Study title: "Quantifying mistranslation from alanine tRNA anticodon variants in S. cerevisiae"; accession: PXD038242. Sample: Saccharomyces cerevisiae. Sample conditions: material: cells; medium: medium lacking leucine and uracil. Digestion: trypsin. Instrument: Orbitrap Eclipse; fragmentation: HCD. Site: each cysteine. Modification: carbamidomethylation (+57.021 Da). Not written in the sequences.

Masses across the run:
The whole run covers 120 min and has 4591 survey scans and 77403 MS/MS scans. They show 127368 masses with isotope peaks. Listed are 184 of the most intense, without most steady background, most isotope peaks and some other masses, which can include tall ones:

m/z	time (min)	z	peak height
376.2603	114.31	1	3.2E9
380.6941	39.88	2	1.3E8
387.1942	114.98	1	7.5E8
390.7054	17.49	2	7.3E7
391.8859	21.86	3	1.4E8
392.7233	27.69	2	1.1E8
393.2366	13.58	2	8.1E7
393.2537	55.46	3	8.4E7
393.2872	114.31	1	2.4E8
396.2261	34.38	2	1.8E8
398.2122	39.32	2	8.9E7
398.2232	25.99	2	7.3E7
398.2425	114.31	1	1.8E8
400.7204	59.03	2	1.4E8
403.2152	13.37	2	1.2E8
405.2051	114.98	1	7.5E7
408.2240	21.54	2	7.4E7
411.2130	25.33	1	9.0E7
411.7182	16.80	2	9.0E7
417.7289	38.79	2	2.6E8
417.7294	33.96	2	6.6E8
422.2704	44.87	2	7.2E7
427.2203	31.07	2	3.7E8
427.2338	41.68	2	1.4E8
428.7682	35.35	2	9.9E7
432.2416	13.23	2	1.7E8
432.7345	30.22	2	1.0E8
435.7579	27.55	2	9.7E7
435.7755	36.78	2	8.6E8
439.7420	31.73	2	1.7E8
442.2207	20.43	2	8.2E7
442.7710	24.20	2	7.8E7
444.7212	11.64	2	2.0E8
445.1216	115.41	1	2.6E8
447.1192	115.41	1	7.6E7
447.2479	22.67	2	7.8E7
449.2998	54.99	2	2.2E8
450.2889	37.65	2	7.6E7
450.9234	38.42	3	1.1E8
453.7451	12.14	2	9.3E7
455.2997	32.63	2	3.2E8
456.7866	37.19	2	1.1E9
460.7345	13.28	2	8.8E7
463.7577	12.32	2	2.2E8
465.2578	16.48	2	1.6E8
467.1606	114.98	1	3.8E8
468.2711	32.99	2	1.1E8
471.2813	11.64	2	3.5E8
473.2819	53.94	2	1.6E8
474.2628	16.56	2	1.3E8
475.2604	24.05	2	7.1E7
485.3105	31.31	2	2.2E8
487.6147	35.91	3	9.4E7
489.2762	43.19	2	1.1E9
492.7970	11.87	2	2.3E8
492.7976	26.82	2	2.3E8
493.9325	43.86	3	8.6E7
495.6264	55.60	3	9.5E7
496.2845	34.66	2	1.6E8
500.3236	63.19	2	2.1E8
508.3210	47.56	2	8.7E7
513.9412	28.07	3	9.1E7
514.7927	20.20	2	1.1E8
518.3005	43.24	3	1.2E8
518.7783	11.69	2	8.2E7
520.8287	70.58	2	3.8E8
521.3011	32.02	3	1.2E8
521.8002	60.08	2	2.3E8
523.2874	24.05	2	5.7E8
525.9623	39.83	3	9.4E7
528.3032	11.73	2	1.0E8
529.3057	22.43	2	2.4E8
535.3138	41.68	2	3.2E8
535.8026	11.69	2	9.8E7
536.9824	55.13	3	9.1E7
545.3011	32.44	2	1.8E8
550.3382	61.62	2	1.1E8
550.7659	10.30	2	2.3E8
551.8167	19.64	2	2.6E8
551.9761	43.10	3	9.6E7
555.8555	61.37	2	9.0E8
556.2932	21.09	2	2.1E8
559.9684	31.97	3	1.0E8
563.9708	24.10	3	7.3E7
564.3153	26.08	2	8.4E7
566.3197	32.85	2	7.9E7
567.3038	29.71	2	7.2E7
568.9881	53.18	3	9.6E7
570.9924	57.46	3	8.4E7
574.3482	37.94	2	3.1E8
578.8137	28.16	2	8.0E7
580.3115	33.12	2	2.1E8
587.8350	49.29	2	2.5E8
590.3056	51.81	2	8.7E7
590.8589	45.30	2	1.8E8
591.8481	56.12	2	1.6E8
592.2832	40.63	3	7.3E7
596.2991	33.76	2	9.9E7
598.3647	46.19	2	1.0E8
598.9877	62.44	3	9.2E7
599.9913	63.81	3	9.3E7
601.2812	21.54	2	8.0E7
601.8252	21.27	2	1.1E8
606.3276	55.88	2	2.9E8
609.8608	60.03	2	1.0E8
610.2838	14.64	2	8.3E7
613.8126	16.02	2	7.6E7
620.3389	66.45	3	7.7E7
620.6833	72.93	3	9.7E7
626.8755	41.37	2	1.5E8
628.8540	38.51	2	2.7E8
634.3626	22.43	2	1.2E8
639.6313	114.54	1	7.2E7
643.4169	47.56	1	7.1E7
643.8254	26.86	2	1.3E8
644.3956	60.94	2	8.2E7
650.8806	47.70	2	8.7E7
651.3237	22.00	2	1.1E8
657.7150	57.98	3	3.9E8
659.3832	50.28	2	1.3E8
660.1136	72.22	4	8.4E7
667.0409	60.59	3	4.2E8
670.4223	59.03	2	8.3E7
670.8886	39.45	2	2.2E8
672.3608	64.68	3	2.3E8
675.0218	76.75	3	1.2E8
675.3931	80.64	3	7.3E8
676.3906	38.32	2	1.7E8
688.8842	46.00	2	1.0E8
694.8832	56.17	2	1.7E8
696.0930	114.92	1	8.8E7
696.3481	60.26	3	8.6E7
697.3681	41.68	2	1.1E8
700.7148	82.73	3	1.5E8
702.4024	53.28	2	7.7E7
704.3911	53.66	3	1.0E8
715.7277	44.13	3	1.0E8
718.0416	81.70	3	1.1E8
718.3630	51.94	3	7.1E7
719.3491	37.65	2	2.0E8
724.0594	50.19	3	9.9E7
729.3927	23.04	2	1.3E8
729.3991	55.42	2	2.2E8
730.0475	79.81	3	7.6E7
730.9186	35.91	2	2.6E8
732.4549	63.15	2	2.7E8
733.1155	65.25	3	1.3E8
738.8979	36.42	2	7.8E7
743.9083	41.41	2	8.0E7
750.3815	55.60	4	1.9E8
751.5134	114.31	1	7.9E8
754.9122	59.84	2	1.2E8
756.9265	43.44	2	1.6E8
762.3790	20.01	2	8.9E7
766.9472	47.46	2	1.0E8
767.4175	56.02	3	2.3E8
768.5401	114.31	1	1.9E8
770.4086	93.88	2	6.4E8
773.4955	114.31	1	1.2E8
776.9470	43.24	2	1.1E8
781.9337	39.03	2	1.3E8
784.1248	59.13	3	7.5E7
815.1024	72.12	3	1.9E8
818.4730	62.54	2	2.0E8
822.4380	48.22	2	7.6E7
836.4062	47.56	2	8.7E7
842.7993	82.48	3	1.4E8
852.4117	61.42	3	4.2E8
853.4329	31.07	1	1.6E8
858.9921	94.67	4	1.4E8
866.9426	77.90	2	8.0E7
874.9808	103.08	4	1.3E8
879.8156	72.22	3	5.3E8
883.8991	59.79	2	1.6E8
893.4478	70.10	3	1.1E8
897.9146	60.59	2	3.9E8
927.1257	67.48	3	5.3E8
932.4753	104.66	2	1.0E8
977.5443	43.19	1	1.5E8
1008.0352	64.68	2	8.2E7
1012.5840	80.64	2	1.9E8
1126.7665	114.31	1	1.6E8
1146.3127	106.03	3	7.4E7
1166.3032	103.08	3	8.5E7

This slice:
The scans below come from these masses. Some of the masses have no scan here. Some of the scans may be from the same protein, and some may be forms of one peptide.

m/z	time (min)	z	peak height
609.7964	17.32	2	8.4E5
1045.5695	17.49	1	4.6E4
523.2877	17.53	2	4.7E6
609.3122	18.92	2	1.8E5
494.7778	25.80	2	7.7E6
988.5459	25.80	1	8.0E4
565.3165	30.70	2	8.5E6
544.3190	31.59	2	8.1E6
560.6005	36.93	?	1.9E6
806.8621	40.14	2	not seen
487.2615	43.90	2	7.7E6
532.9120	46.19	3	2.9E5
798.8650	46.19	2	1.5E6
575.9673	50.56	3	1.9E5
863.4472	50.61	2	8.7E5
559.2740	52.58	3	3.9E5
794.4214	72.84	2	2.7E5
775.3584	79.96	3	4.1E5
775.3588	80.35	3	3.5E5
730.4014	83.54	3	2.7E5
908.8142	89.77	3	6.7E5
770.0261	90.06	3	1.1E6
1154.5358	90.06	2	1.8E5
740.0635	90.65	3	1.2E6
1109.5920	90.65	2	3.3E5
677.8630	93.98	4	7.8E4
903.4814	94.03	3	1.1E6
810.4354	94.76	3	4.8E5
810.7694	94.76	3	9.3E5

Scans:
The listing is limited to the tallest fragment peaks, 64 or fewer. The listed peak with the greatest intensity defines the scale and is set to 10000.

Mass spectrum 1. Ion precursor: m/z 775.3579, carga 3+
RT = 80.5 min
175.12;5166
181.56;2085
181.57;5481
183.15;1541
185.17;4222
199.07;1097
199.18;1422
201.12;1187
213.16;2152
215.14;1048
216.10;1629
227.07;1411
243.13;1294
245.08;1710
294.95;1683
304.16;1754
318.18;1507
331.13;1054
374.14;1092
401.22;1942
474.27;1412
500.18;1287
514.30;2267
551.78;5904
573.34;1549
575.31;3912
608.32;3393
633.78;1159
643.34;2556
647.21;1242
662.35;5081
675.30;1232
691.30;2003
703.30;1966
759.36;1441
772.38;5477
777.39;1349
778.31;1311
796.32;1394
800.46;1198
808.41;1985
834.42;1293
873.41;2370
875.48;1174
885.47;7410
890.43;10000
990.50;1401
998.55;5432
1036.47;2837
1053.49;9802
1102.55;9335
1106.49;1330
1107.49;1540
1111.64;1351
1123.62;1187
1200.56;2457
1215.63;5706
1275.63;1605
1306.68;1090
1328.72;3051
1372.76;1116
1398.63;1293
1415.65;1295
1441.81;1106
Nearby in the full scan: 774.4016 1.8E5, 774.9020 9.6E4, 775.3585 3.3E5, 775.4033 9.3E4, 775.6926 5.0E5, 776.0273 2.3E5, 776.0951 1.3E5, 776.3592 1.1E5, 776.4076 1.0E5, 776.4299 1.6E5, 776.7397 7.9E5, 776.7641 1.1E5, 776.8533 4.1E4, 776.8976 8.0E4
Top hit: EDFGSM[+15.9949]LLNTFYNNSTK[+42.0106]ER
ID confidence: very strong, 99%
Peaks accounted for: y1 (175.12); y2 (304.16); y3 (474.27); y4 (575.31); y5 (662.35); y7 (890.43); y8 (1053.49); y9 (1200.56); y11 (1415.65); b2 (245.08); b7 (796.32); y6-17 (759.36); y7-17 (873.41); y8-17 (1036.47); y11-17 (1398.63); b2-18 (227.07); b3-18 (374.14); b7-18 (778.31); b10-18 (1106.49); b10-18 isotope (1107.49)

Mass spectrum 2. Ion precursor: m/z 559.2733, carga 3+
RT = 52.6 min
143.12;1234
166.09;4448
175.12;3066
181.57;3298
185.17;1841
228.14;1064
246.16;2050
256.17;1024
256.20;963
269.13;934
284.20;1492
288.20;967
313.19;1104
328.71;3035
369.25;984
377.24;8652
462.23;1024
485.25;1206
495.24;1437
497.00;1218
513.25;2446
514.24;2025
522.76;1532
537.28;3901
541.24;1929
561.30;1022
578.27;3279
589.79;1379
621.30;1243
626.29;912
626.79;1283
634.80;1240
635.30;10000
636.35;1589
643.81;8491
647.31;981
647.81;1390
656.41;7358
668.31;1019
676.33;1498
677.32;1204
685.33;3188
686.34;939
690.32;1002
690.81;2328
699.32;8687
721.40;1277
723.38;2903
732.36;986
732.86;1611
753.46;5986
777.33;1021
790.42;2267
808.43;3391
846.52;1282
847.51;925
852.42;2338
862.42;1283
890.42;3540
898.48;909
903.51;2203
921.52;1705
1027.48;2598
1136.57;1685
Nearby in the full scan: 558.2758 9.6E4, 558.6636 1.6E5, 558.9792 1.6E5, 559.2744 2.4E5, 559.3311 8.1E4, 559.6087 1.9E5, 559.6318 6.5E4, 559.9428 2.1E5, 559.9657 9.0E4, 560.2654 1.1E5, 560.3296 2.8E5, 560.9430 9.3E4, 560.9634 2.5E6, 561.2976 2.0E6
Top hit: ERPCSFIHQNQLF
ID confidence: very strong, 99%
Peaks accounted for: y1 (166.09); y10^2 (647.31); b6 (777.33); b7 (890.42); b8 (1027.48); b8^2 (514.24); b9^2 (578.27); b10^2 (635.30); b11^2 (699.32); b2-17 (269.13); b10-18^2 (626.29); b10-17^2 (626.79); b11-18^2 (690.32); b11-17^2 (690.81); a7 (862.42); int. SFIH (485.25); y10^2 isotope (647.81)

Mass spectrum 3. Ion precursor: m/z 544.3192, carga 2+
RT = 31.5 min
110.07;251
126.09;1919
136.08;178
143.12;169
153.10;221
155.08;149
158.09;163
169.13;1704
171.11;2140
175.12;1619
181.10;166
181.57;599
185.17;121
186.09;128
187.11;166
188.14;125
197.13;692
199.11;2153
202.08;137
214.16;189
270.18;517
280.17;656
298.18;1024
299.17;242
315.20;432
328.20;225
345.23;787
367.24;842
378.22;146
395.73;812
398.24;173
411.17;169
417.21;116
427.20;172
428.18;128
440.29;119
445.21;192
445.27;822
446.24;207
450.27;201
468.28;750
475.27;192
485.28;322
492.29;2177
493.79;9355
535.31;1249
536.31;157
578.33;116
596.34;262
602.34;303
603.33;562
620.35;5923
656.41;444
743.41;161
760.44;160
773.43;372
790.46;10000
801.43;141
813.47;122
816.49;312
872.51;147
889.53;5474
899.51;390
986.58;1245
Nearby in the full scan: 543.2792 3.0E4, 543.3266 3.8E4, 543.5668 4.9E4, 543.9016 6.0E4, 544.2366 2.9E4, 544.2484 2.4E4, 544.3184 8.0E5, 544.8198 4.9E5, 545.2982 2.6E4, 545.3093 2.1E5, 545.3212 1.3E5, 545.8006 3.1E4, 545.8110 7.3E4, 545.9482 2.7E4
Top hit: TPVK[+42.0106]QFK[+42.0106]R
ID confidence: strong, 90%
Peaks accounted for: y1 (175.12); y2 (345.23); y3 (492.29); y4 (620.35); y5 (790.46); y5^2 (395.73); y6 (889.53); y6^2 (445.27); y7 (986.58); y7^2 (493.79); b2 (199.11); b3 (298.18); b4 (468.28); b5 (596.34); b6 (743.41); y1-17 (158.09); y2-17 (328.20); y3-17 (475.27); y4-18 (602.34); y4-17 (603.33); y5-17 (773.43); y6-17 (872.51); y7-17^2 (485.28); b2-18 (181.10); b3-18 (280.17); b4-18 (450.27); b5-18 (578.33); a2 (171.11); a3 (270.18); a4 (440.29); p-18^2 (535.31); int. PV-28 (169.13); int. PV (197.13); int. K[+42.0106]Q (299.17); int. PVK[+42.0106] (367.24); int. VK[+42.0106]Q (398.24); int. K[+42.0106]QF (446.24); imm(K(ac)-17) (126.09); imm(K(ac)) (143.12)

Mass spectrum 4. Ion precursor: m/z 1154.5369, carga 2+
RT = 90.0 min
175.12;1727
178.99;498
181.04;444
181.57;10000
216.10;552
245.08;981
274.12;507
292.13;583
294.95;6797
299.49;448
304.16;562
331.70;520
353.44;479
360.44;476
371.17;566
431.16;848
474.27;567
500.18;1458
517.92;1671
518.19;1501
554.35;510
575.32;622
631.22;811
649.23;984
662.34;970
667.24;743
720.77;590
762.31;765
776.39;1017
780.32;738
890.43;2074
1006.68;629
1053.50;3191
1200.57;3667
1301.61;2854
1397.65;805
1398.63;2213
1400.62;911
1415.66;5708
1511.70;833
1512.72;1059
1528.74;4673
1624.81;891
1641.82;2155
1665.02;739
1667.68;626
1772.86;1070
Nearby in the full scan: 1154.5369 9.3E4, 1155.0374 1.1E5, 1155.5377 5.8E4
Against scan 1, the neutral mass is about 15.99 Da lighter. Shared peaks include scan 1's y2, y3, y4, y5, y7, y8, y9 and y11. Moved by the same mass: that scan's b7 to 780.32.
Top hit: EDFGSMLLNTFYNNSTK[+42.0106]ER
ID confidence: very strong, 99%
Peaks accounted for: y1 (175.12); y2 (304.16); y3 (474.27); y4 (575.32); y5 (662.34); y6 (776.39); y7 (890.43); y8 (1053.50); y9 (1200.57); y10 (1301.61); y11 (1415.66); y12 (1528.74); y13 (1641.82); y14 (1772.86); b2 (245.08); b6 (667.24); b7 (780.32); y11-18 (1397.65); y11-17 (1398.63); y12-17 (1511.70); y13-17 (1624.81); b4-18 (431.16); b5-18 (518.19); b6-18 (649.23); b7-18 (762.31); b12-18 (1400.62); int. NT (216.10); int. FGS-18 (274.12); int. FGS (292.13)

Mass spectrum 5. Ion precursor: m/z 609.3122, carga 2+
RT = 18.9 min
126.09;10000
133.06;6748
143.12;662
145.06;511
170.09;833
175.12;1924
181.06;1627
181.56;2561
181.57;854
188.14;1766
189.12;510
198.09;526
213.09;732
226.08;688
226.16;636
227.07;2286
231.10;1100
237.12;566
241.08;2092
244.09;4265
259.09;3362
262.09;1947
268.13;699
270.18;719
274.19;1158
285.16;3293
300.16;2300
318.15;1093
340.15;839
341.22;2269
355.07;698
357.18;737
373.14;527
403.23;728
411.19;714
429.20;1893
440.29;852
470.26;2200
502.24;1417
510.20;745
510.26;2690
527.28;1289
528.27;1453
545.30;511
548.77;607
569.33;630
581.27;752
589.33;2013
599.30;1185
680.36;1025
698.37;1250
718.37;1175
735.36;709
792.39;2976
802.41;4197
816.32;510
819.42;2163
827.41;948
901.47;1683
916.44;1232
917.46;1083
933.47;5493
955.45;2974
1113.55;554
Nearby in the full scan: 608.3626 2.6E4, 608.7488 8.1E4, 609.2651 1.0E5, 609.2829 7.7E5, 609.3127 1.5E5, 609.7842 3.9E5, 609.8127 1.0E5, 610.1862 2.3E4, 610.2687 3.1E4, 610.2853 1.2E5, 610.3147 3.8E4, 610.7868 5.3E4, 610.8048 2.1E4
Top hit: NK[+42.0106]NTESVEVR
ID confidence: very strong, 99%
Peaks accounted for: y1 (175.12); y2 (274.19); y3 (403.23); y5 (589.33); y6 (718.37); y7 (819.42); y8 (933.47); b2 (285.16); y8-17 (916.44); b2-17 (268.13); imm(K(ac)-17) (126.09); imm(K(ac)) (143.12)

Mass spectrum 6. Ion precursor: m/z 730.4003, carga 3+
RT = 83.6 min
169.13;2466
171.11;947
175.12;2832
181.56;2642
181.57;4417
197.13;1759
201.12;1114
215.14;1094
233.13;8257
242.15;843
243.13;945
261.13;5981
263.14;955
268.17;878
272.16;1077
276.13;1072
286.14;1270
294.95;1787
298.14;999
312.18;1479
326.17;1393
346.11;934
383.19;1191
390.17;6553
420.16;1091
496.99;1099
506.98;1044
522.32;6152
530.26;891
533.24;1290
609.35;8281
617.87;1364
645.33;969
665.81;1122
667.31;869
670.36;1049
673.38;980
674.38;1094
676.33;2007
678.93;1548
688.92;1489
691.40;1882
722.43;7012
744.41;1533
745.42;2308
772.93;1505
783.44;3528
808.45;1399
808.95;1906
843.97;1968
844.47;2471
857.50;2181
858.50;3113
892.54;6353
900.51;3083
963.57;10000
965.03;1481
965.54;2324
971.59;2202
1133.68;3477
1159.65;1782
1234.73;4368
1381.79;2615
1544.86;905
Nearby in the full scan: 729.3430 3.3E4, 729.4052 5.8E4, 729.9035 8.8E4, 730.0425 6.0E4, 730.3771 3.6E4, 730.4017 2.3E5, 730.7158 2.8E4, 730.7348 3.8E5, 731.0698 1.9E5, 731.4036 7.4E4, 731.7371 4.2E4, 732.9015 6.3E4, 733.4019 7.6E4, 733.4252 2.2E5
Top hit: M[+15.9949]LELAAYFTK[+42.0106]AK[+42.0106]LSPIHR
ID confidence: strong, 90%
Peaks accounted for: y1 (175.12); y2 (312.18); y4 (522.32); y5 (609.35); y6 (722.43); y7 (892.54); y8 (963.57); y9 (1133.68); y10 (1234.73); y10^2 (617.87); y11 (1381.79); y11^2 (691.40); y12 (1544.86); y12^2 (772.93); y13^2 (808.45); y14^2 (843.97); y15^2 (900.51); y16^2 (965.03); b2 (261.13); b3 (390.17); b6 (645.33); b2-64 (197.13); b3-64 (326.17); a2 (233.13); int. LS (201.12); int. LE-28 (215.14); int. K[+42.0106]A (242.15); int. LE (243.13); int. TK[+42.0106] (272.16); y13^2 isotope (808.95); y14^2 isotope (844.47); y16^2 isotope (965.54)

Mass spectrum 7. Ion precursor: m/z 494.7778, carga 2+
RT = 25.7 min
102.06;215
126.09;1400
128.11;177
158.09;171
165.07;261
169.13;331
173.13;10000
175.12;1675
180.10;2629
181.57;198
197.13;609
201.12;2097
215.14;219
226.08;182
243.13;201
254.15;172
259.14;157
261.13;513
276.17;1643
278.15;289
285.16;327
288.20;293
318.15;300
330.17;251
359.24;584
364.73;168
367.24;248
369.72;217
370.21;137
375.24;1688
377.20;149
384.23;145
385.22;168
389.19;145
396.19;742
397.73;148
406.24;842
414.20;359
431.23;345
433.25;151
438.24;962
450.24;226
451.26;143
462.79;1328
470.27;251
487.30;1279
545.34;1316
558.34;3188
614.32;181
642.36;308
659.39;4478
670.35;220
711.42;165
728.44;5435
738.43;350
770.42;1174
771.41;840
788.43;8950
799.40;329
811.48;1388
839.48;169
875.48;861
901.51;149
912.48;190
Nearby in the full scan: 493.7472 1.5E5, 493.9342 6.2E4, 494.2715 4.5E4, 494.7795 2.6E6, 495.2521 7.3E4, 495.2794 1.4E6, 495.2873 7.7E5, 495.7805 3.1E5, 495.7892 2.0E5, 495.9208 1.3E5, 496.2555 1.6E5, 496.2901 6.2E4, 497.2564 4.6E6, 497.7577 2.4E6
Top hit: SLENK[+42.0106]VTR
ID confidence: very strong, 99%
Peaks accounted for: y1 (175.12); y2 (276.17); y3 (375.24); y4 (545.34); y5 (659.39); y6 (788.43); y7 (901.51); y7^2 (451.26); b2 (201.12); b3 (330.17); b5 (614.32); y1-17 (158.09); y2-17 (259.14); y5-17 (642.36); y6-18 (770.42); y6-17 (771.41); a2 (173.13); int. LE-28 (215.14); int. LE (243.13); int. NK[+42.0106] (285.16); int. NK[+42.0106]V (384.23); int. ENK[+42.0106]-18 (396.19); int. ENK[+42.0106] (414.20); imm(E) (102.06); imm(K(ac)-17) (126.09)

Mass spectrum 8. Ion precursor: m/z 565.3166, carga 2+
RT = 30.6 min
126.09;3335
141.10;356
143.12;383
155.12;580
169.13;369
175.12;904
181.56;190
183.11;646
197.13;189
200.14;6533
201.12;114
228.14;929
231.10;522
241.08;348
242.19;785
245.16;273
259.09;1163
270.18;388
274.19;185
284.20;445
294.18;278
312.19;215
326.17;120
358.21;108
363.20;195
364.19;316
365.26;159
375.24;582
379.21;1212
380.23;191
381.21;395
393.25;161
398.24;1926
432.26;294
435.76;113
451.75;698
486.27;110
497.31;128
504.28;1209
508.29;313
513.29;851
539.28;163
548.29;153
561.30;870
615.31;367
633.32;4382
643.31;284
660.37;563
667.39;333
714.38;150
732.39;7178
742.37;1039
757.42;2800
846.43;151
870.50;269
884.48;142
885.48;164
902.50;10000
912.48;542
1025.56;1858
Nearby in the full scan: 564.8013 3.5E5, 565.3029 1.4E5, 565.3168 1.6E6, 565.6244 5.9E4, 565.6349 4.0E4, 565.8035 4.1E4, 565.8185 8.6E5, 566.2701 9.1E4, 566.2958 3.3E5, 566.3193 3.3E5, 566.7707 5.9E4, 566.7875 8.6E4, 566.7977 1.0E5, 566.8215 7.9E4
Top hit: NIK[+42.0106]VEETVR
ID confidence: very strong, 99%
Peaks accounted for: y1 (175.12); y2 (274.19); y3 (375.24); y4 (504.28); y5 (633.32); y6 (732.39); y7 (902.50); y7^2 (451.75); y8^2 (508.29); b2 (228.14); b3 (398.24); b4 (497.31); y3-17 (358.21); y4-18 (486.27); y5-18 (615.31); y6-18 (714.38); y7-18 (884.48); y7-17 (885.48); b3-18 (380.23); b3-17 (381.21); a2 (200.14); int. TV-18 (183.11); int. TV (201.12); int. ET (231.10); int. EE-18 (241.08); int. K[+42.0106]V-28 (242.19); int. EE (259.09); int. K[+42.0106]V (270.18); int. IK[+42.0106] (284.20); imm(K(ac)-17) (126.09); imm(K(ac)) (143.12)

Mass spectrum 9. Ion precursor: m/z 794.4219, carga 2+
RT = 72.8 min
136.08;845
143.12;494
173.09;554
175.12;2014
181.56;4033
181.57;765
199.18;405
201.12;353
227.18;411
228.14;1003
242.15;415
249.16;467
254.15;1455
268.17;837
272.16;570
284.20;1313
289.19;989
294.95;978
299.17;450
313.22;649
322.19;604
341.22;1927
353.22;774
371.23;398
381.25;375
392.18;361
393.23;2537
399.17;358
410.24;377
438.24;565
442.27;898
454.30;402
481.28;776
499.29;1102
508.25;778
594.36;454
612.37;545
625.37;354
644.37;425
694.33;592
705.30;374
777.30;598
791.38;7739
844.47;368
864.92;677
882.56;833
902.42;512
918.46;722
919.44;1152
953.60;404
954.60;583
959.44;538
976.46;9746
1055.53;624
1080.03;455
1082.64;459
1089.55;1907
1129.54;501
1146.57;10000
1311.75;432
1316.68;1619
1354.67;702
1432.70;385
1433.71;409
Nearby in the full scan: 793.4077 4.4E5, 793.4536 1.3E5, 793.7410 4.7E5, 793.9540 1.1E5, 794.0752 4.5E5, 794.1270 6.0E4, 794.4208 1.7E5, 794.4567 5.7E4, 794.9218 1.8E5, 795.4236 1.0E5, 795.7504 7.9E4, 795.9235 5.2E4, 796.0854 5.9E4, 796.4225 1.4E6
Top hit: ASLK[+42.0106]GIGQPWDAFR
ID confidence: very strong, 99%
Peaks accounted for: y1 (175.12); y2 (322.19); y3 (393.23); y4 (508.25); y5 (694.33); y6 (791.38); y7 (919.44); y8 (976.46); y9 (1089.55); y10 (1146.57); y11 (1316.68); b3 (272.16); b4 (442.27); b5 (499.29); b6 (612.37); y7-17 (902.42); y8-17 (959.44); y10-17 (1129.54); b3-18 (254.15); b5-18 (481.28); b6-18 (594.36); int. SL (201.12); int. K[+42.0106]G (228.14); int. LK[+42.0106] (284.20); int. IGQ (299.17); int. LK[+42.0106]G (341.22); int. SLK[+42.0106]-18 (353.22); int. SLK[+42.0106] (371.23); int. PWD (399.17); int. LK[+42.0106]GI (454.30); imm(K(ac)) (143.12)

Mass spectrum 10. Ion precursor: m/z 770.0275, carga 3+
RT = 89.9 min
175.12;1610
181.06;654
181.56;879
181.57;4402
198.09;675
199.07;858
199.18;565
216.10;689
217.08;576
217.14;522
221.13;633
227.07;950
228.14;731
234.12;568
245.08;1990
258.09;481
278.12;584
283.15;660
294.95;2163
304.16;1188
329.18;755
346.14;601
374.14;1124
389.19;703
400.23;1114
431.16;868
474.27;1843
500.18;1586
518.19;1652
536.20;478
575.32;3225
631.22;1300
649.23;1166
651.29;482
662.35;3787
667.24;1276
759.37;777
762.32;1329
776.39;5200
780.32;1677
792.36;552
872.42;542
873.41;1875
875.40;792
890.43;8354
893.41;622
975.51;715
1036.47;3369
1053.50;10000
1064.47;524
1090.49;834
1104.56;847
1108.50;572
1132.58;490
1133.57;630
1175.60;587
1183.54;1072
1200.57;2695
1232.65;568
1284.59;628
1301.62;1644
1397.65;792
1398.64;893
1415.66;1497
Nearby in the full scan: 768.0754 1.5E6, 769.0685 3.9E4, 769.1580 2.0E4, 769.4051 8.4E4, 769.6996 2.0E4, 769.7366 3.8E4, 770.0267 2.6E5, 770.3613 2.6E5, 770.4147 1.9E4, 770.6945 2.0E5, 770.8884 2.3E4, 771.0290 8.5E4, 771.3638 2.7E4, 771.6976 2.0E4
The same neutral mass as scan 4, at another charge and at about the same time. Recurring here: that scan's y4, y5, y6, y7, y8, y9, y10 and y11.
Top hit: EDFGSMLLNTFYNNSTK[+42.0106]ER
ID confidence: very strong, 99%
Peaks accounted for: y1 (175.12); y2 (304.16); y3 (474.27); y4 (575.32); y5 (662.35); y6 (776.39); y7 (890.43); y8 (1053.50); y9 (1200.57); y10 (1301.62); y11 (1415.66); b2 (245.08); b5 (536.20); b6 (667.24); b7 (780.32); b8 (893.41); b10 (1108.50); y6-17 (759.37); y7-18 (872.42); y7-17 (873.41); y8-17 (1036.47); y9-17 (1183.54); y10-17 (1284.59); y11-18 (1397.65); y11-17 (1398.64); b2-18 (227.07); b3-18 (374.14); b4-18 (431.16); b5-18 (518.19); b6-18 (649.23); b7-18 (762.32); b8-18 (875.40); b10-18 (1090.49); a2 (217.08); int. NT-18 (198.09); int. NT (216.10); int. LN (228.14); int. YN (278.12); int. LNT (329.18); int. GSML (389.19)

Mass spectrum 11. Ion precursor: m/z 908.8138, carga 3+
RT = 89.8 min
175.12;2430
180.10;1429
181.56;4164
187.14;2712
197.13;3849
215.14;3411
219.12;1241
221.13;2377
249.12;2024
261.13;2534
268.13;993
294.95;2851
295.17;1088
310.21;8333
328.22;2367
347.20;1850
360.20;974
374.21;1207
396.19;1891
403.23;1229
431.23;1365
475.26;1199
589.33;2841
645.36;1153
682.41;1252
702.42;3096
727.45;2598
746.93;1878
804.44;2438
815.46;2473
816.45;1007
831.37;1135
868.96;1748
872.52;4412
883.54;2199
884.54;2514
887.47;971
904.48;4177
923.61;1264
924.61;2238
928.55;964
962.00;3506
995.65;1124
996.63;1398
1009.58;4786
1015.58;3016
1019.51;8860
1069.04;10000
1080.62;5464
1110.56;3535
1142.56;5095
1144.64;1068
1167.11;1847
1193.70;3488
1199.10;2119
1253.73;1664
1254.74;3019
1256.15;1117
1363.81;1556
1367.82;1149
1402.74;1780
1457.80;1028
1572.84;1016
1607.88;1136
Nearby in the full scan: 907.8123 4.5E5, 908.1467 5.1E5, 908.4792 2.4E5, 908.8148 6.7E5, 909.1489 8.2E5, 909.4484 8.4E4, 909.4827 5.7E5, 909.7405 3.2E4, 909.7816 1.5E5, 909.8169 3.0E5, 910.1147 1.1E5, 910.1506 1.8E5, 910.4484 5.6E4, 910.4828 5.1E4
Top hit: ITLLM[+15.9949]VDDAEDEK[+42.0106]LAHK[+42.0106]ILETAR
ID confidence: strong, 90%
Peaks accounted for: y1 (175.12); y3 (347.20); y5 (589.33); y5^2 (295.17); y6 (702.42); y7 (872.52); y8 (1009.58); y9 (1080.62); y10 (1193.70); y11 (1363.81); y11^2 (682.41); y12^2 (746.93); y13 (1607.88); y13^2 (804.44); y14^2 (868.96); y15^2 (904.48); y16^2 (962.00); y17^2 (1019.51); y18^2 (1069.04); y19^2 (1142.56); y20^2 (1199.10); b2 (215.14); b3 (328.22); y19-64^2 (1110.56); y20-64^2 (1167.11); b2-18 (197.13); b3-18 (310.21); a2 (187.14); p-64^3 (887.47); int. LM[+15.9949] (261.13); int. LM[+15.9949]V (360.20); int. LLM[+15.9949] (374.21); int. TLLM[+15.9949] (475.26)

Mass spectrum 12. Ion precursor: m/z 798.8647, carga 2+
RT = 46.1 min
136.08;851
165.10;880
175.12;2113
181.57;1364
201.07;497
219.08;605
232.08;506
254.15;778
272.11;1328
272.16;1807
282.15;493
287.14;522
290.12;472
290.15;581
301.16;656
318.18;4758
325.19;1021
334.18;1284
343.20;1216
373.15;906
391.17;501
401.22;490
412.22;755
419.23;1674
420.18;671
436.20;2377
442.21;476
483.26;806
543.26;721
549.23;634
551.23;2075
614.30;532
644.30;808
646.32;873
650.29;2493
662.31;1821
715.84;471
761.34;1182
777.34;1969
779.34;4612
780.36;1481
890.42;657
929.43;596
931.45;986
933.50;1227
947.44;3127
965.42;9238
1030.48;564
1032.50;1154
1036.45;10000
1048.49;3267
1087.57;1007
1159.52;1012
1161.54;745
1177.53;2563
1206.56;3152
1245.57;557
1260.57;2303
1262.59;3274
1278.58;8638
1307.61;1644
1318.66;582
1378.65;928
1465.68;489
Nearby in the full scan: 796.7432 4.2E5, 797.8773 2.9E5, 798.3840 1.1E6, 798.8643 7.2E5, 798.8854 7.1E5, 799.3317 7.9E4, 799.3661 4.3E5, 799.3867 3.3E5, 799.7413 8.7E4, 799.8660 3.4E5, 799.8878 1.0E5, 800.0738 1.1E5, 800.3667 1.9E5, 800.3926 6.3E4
Top hit: MSATK[+42.0106]AWEVDTCR
ID confidence: very strong, 99%
Peaks accounted for: y1 (175.12); y3 (436.20); y4 (551.23); y5 (650.29); y6 (779.34); y7 (965.42); y8 (1036.45); y9 (1206.56); y10 (1307.61); y11 (1378.65); y12 (1465.68); b2 (219.08); b3 (290.12); b4 (391.17); b2-18 (201.07); b3-18 (272.11); b4-18 (373.15); b5-18 (543.26); b6-18 (614.30); b8-18 (929.43); int. TK[+42.0106]-18 (254.15); int. TK[+42.0106] (272.16); int. ATK[+42.0106]-18 (325.19); int. ATK[+42.0106] (343.20)

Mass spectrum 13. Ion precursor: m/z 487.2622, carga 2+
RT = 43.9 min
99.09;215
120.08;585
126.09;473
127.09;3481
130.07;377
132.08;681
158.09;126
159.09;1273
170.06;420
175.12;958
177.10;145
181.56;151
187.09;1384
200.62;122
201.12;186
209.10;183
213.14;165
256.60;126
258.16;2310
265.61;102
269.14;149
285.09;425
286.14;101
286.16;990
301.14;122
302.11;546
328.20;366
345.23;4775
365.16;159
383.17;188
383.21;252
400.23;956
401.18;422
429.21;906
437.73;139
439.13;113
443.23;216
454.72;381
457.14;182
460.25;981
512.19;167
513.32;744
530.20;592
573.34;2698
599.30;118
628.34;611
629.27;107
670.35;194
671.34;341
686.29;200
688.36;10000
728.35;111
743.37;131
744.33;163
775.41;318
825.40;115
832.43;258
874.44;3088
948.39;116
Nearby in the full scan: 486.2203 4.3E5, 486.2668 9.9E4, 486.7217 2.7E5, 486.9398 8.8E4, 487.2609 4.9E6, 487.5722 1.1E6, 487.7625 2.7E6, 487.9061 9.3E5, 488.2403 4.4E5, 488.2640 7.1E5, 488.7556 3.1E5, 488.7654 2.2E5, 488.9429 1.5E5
Top hit: VWDLDK[+42.0106]R
ID confidence: very strong, 98%
Peaks accounted for: y1 (175.12); y2 (345.23); y3 (460.25); y4 (573.34); y5 (688.36); y6 (874.44); y6^2 (437.73); b2 (286.16); b3 (401.18); y1-17 (158.09); y2-17 (328.20); y3-17 (443.23); y5-18 (670.35); y5-17 (671.34); y6-17^2 (429.21); b3-18 (383.17); a2 (258.16); int. DK[+42.0106] (286.14); int. WD (302.11); imm(K(ac)-17) (126.09); imm(W) (159.09)

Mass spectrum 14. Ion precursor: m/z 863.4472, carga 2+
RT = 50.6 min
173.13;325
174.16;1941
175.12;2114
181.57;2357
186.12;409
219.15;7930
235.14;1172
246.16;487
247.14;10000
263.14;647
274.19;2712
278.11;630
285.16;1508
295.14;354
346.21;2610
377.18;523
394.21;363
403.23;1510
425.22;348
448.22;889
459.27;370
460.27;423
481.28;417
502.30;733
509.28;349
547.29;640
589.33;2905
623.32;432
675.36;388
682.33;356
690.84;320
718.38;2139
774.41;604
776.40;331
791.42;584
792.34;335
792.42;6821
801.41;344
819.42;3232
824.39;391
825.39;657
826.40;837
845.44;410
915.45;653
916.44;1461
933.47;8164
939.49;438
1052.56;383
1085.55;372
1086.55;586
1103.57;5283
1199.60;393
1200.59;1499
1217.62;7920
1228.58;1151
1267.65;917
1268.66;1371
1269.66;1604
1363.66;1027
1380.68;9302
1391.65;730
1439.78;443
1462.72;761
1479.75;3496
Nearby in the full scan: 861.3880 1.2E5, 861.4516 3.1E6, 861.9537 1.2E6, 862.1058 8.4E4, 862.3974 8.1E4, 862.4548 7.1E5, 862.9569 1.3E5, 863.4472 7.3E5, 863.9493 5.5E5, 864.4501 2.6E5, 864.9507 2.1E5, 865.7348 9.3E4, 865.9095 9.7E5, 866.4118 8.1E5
Compared with scan 5, the neutral mass is about 508.27 Da heavier. Recurring here: that scan's y1, y2, y3, y5, y6, y7 and y8.
Top hit: FVVYNK[+42.0106]NTESVEVR
ID confidence: very strong, 99%
Peaks accounted for: y1 (175.12); y2 (274.19); y3 (403.23); y4 (502.30); y5 (589.33); y6 (718.38); y7 (819.42); y8 (933.47); y9 (1103.57); y10 (1217.62); y11 (1380.68); y11^2 (690.84); y12 (1479.75); b2 (247.14); b3 (346.21); b4 (509.28); b5 (623.32); b13^2 (776.40); y7-18 (801.41); y8-18 (915.45); y8-17 (916.44); y9-18 (1085.55); y9-17 (1086.55); y10-18 (1199.60); y10-17 (1200.59); y11-17 (1363.66); y11-17^2 (682.33); y12-17 (1462.72); a2 (219.15); a4 (481.28); int. VY-28 (235.14); int. VY (263.14); int. YN (278.11); int. NK[+42.0106] (285.16); int. VYN (377.18); int. YNK[+42.0106] (448.22); int. VYNK[+42.0106] (547.29)

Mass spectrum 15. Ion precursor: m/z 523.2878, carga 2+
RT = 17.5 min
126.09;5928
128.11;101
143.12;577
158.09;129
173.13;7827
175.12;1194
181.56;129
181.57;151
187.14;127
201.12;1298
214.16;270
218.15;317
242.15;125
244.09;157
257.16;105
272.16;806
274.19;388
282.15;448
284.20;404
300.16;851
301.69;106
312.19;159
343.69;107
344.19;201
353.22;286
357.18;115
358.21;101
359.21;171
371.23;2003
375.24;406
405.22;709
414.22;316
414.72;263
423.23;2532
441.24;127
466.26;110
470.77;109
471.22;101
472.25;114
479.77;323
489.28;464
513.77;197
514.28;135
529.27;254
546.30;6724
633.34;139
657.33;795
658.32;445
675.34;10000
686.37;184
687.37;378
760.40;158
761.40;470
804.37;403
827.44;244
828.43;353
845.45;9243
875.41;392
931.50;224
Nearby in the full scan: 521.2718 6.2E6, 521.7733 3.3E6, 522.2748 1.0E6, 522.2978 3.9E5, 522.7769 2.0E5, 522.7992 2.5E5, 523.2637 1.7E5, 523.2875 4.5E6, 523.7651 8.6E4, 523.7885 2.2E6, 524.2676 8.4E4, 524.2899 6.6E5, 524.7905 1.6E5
Top hit: SLK[+42.0106]EGNTVR
ID confidence: very strong, 99%
Peaks accounted for: y1 (175.12); y2 (274.19); y3 (375.24); y4 (489.28); y5 (546.30); y6 (675.34); y7 (845.45); y7^2 (423.23); y8^2 (479.77); b2 (201.12); b3 (371.23); y1-17 (158.09); y2-17 (257.16); y3-17 (358.21); y4-17 (472.25); y5-17 (529.27); y6-18 (657.33); y7-18 (827.44); y7-17 (828.43); y7-18^2 (414.22); y7-17^2 (414.72); y8-18^2 (470.77); b3-18 (353.22); a2 (173.13); p-18^2 (514.28); int. K[+42.0106]E-28 (272.16); int. K[+42.0106]E-18 (282.15); int. LK[+42.0106] (284.20); int. K[+42.0106]E (300.16); int. K[+42.0106]EG (357.18); int. K[+42.0106]EGN (471.22); imm(K(ac)-17) (126.09); imm(K(ac)) (143.12)

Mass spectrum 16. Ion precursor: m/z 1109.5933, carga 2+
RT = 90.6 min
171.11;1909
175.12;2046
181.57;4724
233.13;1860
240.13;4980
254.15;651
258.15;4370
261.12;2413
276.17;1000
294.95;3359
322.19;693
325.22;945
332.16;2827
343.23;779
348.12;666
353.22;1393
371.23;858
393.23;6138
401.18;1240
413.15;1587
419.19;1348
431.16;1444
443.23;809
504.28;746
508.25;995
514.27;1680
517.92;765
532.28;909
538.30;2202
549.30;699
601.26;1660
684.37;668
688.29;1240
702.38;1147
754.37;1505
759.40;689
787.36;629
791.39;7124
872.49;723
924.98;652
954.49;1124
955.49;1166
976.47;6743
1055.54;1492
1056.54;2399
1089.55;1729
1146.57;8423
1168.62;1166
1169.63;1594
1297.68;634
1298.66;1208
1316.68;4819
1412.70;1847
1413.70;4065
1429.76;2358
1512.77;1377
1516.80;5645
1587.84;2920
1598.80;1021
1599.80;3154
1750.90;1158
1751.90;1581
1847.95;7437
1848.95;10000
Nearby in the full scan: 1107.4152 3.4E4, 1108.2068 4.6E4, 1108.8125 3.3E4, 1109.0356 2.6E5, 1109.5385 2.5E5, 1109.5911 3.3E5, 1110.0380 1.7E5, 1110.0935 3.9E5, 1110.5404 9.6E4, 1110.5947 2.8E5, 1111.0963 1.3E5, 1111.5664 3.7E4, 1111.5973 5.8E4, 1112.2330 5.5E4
Against scan 9, this peptide measures about 630.34 Da heavier. The peaks in common include scan 9's y2, y3, y4, y6, y8, y9, y10 and y11.
Top hit: VASLPYASLK[+42.0106]GIGQPWDAFR
ID confidence: very strong, 99%
Peaks accounted for: y1 (175.12); y2 (322.19); y3 (393.23); y4 (508.25); y6 (791.39); y8 (976.47); y9 (1089.55); y10 (1146.57); y11 (1316.68); y12 (1429.76); y13 (1516.80); y14 (1587.84); y15 (1750.90); y16 (1847.95); b2 (171.11); b3 (258.15); b4 (371.23); b7 (702.38); y11-18 (1298.66); b3-18 (240.13); b4-18 (353.22); b7-18 (684.37); a4 (343.23); int. PY-28 (233.13); int. PY (261.12); int. PYA (332.16); int. PYAS (419.19); int. PYASL (532.28); y15 isotope (1751.90); y16 isotope (1848.95)

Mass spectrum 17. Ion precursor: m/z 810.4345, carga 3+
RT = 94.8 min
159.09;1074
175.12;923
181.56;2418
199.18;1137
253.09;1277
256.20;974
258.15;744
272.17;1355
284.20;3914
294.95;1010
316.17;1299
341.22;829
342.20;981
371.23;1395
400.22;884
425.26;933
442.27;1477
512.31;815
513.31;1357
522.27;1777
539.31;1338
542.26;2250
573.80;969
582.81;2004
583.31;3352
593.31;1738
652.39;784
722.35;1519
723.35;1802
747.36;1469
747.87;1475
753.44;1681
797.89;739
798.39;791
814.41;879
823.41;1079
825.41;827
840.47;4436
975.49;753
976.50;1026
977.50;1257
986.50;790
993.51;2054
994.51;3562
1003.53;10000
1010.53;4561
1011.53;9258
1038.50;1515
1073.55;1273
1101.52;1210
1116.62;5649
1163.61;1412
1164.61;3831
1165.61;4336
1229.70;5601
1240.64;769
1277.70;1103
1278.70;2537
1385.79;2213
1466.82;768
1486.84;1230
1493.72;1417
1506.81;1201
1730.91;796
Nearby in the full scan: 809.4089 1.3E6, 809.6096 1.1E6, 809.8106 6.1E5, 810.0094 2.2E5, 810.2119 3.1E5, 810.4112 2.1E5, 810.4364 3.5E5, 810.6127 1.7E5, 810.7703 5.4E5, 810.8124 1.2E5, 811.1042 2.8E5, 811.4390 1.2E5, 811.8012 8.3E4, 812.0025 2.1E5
Top hit: IK[+42.0106]SAAWDETGVLIYSTLNHIR
ID confidence: strong, 95%
Also possible: [+42.0106]-IKSAAWDETGVLIYSTLNHIR (very weak, 5%)
Peaks accounted for (top candidate): y1 (175.12); y3 (425.26); y4 (539.31); y5 (652.39); y6 (753.44); y7 (840.47); y8 (1003.53); y9 (1116.62); y10 (1229.70); y12 (1385.79); y13 (1486.84); y15 (1730.91); y19^2 (1073.55); b2 (284.20); b3 (371.23); b4 (442.27); b5 (513.31); b7 (814.41); b10 (1101.52); y8-17 (986.50); b10-18^2 (542.26); a2 (256.20); int. K[+42.0106]S (258.15); int. K[+42.0106]SAA (400.22); imm(W) (159.09)

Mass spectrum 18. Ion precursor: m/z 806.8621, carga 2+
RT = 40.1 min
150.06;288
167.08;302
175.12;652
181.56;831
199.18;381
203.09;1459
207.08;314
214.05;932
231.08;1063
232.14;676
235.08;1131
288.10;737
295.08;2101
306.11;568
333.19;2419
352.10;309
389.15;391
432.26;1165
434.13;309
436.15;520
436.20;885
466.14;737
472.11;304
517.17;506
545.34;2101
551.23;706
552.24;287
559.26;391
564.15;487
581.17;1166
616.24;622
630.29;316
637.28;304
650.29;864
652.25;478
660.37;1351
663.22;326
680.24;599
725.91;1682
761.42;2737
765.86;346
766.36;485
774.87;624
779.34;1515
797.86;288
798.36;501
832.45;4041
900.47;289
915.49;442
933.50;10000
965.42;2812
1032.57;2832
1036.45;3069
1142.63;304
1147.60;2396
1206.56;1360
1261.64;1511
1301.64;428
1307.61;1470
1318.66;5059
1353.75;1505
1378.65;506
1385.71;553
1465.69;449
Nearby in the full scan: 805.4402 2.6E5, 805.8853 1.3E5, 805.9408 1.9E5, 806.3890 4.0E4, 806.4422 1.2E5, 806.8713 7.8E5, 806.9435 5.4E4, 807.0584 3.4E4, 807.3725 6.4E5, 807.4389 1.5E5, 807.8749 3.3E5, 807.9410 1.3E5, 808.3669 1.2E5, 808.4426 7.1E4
Relative to scan 12, this peptide measures about 15.99 Da heavier. The peaks in common include scan 12's y4, y5, y6, y7, y8, y9, y10 and y11. Moved by the same mass: that scan's b2 to 235.08, b3 to 306.11.
Top hit: M[+15.9949]SATK[+42.0106]AWEVDTCR
ID confidence: very strong, 99%
Peaks accounted for: y1 (175.12); y3 (436.20); y4 (551.23); y5 (650.29); y6 (779.34); y7 (965.42); y8 (1036.45); y9 (1206.56); y10 (1307.61); y11 (1378.65); b2 (235.08); b3 (306.11); b3-18 (288.10); b4-18 (389.15); b5-18 (559.26); b6-18 (630.29); a2 (207.08); p-18^2 (797.86); p-18^2 isotope (798.36)

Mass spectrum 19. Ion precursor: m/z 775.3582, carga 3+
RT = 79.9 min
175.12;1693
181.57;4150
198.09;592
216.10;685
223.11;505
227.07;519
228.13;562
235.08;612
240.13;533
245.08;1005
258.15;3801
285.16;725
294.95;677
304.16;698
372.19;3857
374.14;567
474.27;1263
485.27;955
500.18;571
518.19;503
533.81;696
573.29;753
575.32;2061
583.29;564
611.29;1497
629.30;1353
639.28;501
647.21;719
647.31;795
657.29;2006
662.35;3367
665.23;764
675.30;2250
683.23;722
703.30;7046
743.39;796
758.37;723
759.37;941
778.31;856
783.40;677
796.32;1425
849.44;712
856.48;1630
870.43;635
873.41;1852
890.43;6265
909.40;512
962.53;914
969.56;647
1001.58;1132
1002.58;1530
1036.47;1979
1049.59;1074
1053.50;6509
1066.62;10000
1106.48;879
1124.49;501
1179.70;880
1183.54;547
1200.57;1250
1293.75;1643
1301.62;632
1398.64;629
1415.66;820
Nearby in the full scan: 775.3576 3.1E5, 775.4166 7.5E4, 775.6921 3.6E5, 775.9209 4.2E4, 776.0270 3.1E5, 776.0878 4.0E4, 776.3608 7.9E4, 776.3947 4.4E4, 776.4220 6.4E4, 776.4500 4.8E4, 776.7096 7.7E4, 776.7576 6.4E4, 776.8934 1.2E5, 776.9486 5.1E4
Same precursor as scan 1. Shared peaks include that scan's y2, y3, y4, y5, y7, y8, y9 and y11.
Top hit: EDFGSM[+15.9949]LLNTFYNNSTK[+42.0106]ER
ID confidence: very strong, 99%
Peaks accounted for: y1 (175.12); y2 (304.16); y3 (474.27); y4 (575.32); y5 (662.35); y7 (890.43); y8 (1053.50); y9 (1200.57); y10 (1301.62); y11 (1415.66); b2 (245.08); b6 (683.23); b7 (796.32); b8 (909.40); b10 (1124.49); y6-18 (758.37); y6-17 (759.37); y7-17 (873.41); y8-17 (1036.47); y9-17 (1183.54); y11-17 (1398.64); b2-18 (227.07); b3-18 (374.14); b5-18 (518.19); b6-18 (665.23); b7-18 (778.31); b10-18 (1106.48); int. NT-18 (198.09); int. NT (216.10); int. LN (228.13); int. SM[+15.9949] (235.08)

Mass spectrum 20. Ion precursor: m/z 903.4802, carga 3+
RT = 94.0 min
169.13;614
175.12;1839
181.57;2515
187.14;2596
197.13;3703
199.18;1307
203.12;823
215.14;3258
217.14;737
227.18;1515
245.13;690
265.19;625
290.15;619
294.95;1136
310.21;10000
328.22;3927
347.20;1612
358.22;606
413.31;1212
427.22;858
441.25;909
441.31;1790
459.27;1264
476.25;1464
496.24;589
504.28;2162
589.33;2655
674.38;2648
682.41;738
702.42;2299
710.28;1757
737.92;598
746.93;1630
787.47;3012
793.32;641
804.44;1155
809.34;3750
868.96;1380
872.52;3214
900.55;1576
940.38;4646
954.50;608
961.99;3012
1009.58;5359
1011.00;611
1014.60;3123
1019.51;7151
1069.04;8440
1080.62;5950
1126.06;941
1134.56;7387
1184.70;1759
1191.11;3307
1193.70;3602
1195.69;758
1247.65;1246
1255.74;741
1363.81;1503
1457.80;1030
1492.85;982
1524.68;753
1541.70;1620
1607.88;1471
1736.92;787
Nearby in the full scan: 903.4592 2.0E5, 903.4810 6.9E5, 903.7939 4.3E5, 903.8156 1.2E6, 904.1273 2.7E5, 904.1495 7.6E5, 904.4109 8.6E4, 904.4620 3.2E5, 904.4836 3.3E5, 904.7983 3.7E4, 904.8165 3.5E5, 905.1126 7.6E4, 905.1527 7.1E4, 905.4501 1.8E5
Against scan 11, the neutral mass is about 16.00 Da lighter. Shared peaks include scan 11's y11^2, y12^2, y13, y13^2, y14^2, y16^2, y17^2 and y18^2. Shifted by that mass, divided by the ion's charge: scan 11's y19^2 to 1134.56, y20^2 to 1191.11.
Top hit: ITLLMVDDAEDEK[+42.0106]LAHK[+42.0106]ILETAR
ID confidence: strong, 90%
Peaks accounted for: y1 (175.12); y3 (347.20); y4 (476.25); y5 (589.33); y6 (702.42); y7 (872.52); y8 (1009.58); y9 (1080.62); y10 (1193.70); y11 (1363.81); y11^2 (682.41); y12 (1492.85); y12^2 (746.93); y13 (1607.88); y13^2 (804.44); y14 (1736.92); y14^2 (868.96); y16^2 (961.99); y17^2 (1019.51); y18^2 (1069.04); y19^2 (1134.56); y20^2 (1191.11); y21^2 (1247.65); b2 (215.14); b3 (328.22); b4 (441.31); y12-18^2 (737.92); y17-17^2 (1011.00); y19-17^2 (1126.06); b2-18 (197.13); b3-18 (310.21); b9-18 (954.50); a2 (187.14); a4 (413.31); int. LL-28 (199.18); int. LM-28 (217.14); int. LL (227.18); int. LM (245.13); int. LLM (358.22); int. TLLM (459.27)

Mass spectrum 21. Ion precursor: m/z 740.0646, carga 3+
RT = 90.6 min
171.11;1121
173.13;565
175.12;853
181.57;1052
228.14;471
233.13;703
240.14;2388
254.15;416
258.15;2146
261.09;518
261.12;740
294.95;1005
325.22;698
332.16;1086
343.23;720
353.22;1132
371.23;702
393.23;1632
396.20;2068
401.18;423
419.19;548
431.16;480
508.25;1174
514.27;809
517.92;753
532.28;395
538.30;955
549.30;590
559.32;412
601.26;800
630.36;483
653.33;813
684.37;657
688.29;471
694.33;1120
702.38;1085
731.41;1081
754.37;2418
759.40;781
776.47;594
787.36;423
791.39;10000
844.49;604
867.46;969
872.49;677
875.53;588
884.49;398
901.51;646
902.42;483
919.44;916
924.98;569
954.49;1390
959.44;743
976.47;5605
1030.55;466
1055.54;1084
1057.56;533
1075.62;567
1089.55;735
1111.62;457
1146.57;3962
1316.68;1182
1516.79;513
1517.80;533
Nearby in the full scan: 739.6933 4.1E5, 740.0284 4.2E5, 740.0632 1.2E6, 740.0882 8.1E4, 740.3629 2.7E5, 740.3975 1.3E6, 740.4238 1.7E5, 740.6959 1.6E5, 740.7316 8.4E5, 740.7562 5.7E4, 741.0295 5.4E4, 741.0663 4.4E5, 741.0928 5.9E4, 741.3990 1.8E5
Same neutral mass as scan 16, in a different charge state and at about the same time. Recurring here: that scan's y3, y4, y6, y8, y9, y10, y11 and y13.
Top hit: VASLPYASLK[+42.0106]GIGQPWDAFR
ID confidence: very strong, 99%
Peaks accounted for: y1 (175.12); y3 (393.23); y4 (508.25); y5 (694.33); y6 (791.39); y6^2 (396.20); y7 (919.44); y8 (976.47); y9 (1089.55); y10 (1146.57); y11 (1316.68); y13 (1516.79); b2 (171.11); b3 (258.15); b4 (371.23); b7 (702.38); y7-17 (902.42); y8-17 (959.44); b3-18 (240.14); b4-18 (353.22); b7-18 (684.37); b9-18 (884.49); b11-18 (1111.62); a4 (343.23); int. K[+42.0106]G (228.14); int. PY-28 (233.13); int. PY (261.12); int. PYA (332.16); int. PYAS (419.19); int. PYASL (532.28); y13 isotope (1517.80)

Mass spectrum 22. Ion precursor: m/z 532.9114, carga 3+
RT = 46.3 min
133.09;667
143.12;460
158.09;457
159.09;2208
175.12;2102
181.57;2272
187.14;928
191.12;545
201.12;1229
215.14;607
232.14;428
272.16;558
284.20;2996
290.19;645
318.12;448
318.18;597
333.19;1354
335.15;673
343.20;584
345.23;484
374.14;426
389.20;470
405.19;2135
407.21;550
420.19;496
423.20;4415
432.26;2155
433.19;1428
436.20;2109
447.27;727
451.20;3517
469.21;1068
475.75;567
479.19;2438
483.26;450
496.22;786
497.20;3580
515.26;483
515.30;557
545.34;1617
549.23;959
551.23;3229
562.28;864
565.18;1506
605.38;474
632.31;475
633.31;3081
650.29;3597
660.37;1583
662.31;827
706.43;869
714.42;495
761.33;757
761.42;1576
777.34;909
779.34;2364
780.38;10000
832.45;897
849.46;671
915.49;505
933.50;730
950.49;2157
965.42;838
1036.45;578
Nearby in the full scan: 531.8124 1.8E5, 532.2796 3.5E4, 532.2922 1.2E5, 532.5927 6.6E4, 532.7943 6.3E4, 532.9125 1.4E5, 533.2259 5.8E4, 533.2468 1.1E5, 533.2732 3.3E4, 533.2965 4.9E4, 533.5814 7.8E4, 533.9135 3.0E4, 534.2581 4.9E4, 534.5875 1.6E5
The same neutral mass as scan 12, at another charge and at about the same time. The peaks in common include that scan's y1, y3, y4, y5, y6, y7 and y8.
Top hit: MSATK[+42.0106]AWEVDTCR
ID confidence: strong, 95%
Peaks accounted for: y1 (175.12); y2 (335.15); y3 (436.20); y4 (551.23); y5 (650.29); y6 (779.34); y7 (965.42); y8 (1036.45); b6 (632.31); y1-17 (158.09); y2-17 (318.12); y6-18 (761.33); int. ATK[+42.0106] (343.20); imm(K(ac)) (143.12); imm(W) (159.09)

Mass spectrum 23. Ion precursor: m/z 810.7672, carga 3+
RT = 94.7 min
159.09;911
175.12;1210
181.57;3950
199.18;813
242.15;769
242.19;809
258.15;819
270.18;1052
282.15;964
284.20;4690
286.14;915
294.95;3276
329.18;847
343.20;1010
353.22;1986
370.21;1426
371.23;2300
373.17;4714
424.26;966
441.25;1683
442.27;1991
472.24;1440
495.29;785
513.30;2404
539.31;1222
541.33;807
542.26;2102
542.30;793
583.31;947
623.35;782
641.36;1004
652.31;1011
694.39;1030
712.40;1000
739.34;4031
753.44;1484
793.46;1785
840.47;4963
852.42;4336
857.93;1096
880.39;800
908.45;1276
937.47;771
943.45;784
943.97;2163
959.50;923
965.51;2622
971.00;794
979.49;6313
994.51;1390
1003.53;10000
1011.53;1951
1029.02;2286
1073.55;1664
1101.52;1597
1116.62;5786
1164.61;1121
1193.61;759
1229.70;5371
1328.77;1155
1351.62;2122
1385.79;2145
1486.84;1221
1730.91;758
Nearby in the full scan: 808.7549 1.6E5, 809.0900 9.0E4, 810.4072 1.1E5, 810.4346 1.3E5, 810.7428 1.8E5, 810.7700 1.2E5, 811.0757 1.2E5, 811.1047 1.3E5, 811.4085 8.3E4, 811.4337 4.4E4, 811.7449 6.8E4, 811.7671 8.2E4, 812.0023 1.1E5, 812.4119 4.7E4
Top hit: IK[+42.0106]SAAWDETGVLIYSTLNHIR at M+1
ID confidence: very strong, 98%
Peaks accounted for: y1 (175.12); y4 (539.31); y6 (753.44); y7 (840.47); y8 (1003.53); y9 (1116.62); y10 (1229.70); y11 (1328.77); y12 (1385.79); y13 (1486.84); y15 (1730.91); y17^2 (994.51); y19^2 (1073.55); b2 (284.20); b3 (371.23); b4 (442.27); b5 (513.30); b8 (943.45); b10 (1101.52); b3-18 (353.22); b4-18 (424.26); b5-18 (495.29); b10-18^2 (542.26); int. K[+42.0106]S (258.15); int. GVL (270.18); int. K[+42.0106]SA (329.18); imm(W) (159.09)

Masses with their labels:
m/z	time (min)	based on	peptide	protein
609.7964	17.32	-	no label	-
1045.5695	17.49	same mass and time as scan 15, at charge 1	SLK[+42.0106]EGNTVR	COP1
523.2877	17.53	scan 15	SLK[+42.0106]EGNTVR	COP1
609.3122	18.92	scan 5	NK[+42.0106]NTESVEVR	COP1
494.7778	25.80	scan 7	SLENK[+42.0106]VTR	COP1
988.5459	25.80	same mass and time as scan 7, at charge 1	SLENK[+42.0106]VTR	COP1
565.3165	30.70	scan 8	NIK[+42.0106]VEETVR	COP1
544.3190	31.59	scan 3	TPVK[+42.0106]QFK[+42.0106]R	COP1
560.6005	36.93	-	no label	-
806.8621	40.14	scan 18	M[+15.9949]SATK[+42.0106]AWEVDTCR	COP1
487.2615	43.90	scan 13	VWDLDK[+42.0106]R	COP1
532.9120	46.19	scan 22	MSATK[+42.0106]AWEVDTCR	COP1
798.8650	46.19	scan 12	MSATK[+42.0106]AWEVDTCR	COP1
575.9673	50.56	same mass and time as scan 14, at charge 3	FVVYNK[+42.0106]NTESVEVR	COP1
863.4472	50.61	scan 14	FVVYNK[+42.0106]NTESVEVR	COP1
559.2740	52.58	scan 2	ERPCSFIHQNQLF	COP1
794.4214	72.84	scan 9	ASLK[+42.0106]GIGQPWDAFR	COP1
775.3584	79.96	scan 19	EDFGSM[+15.9949]LLNTFYNNSTK[+42.0106]ER	COP1
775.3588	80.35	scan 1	EDFGSM[+15.9949]LLNTFYNNSTK[+42.0106]ER	COP1
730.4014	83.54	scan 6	M[+15.9949]LELAAYFTK[+42.0106]AK[+42.0106]LSPIHR	COP1
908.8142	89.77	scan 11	ITLLM[+15.9949]VDDAEDEK[+42.0106]LAHK[+42.0106]ILETAR	COP1
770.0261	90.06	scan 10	EDFGSMLLNTFYNNSTK[+42.0106]ER	COP1
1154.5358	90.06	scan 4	EDFGSMLLNTFYNNSTK[+42.0106]ER	COP1
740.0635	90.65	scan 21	VASLPYASLK[+42.0106]GIGQPWDAFR	COP1
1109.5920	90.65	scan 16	VASLPYASLK[+42.0106]GIGQPWDAFR	COP1
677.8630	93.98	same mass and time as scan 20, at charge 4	ITLLMVDDAEDEK[+42.0106]LAHK[+42.0106]ILETAR	COP1
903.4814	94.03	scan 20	ITLLMVDDAEDEK[+42.0106]LAHK[+42.0106]ILETAR	COP1
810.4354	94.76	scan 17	IK[+42.0106]SAAWDETGVLIYSTLNHIR (site uncertain)	COP1
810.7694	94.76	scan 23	IK[+42.0106]SAAWDETGVLIYSTLNHIR at M+1	COP1

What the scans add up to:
- Scans 1, 2, 3, 4, 5, 6, 7, 8, 9, 10, 11, 12, 13, 14, 15, 16, 17, 18, 19, 20, 21, 22 and 23: 15 peptides of Coatomer subunit alpha (COP1, P53622). These scans cover residues 238-250, 279-293, 326-338, 355-374, 428-458, 534-554, 731-749, 1020-1042 and 1056-1082 of its 1201 residues.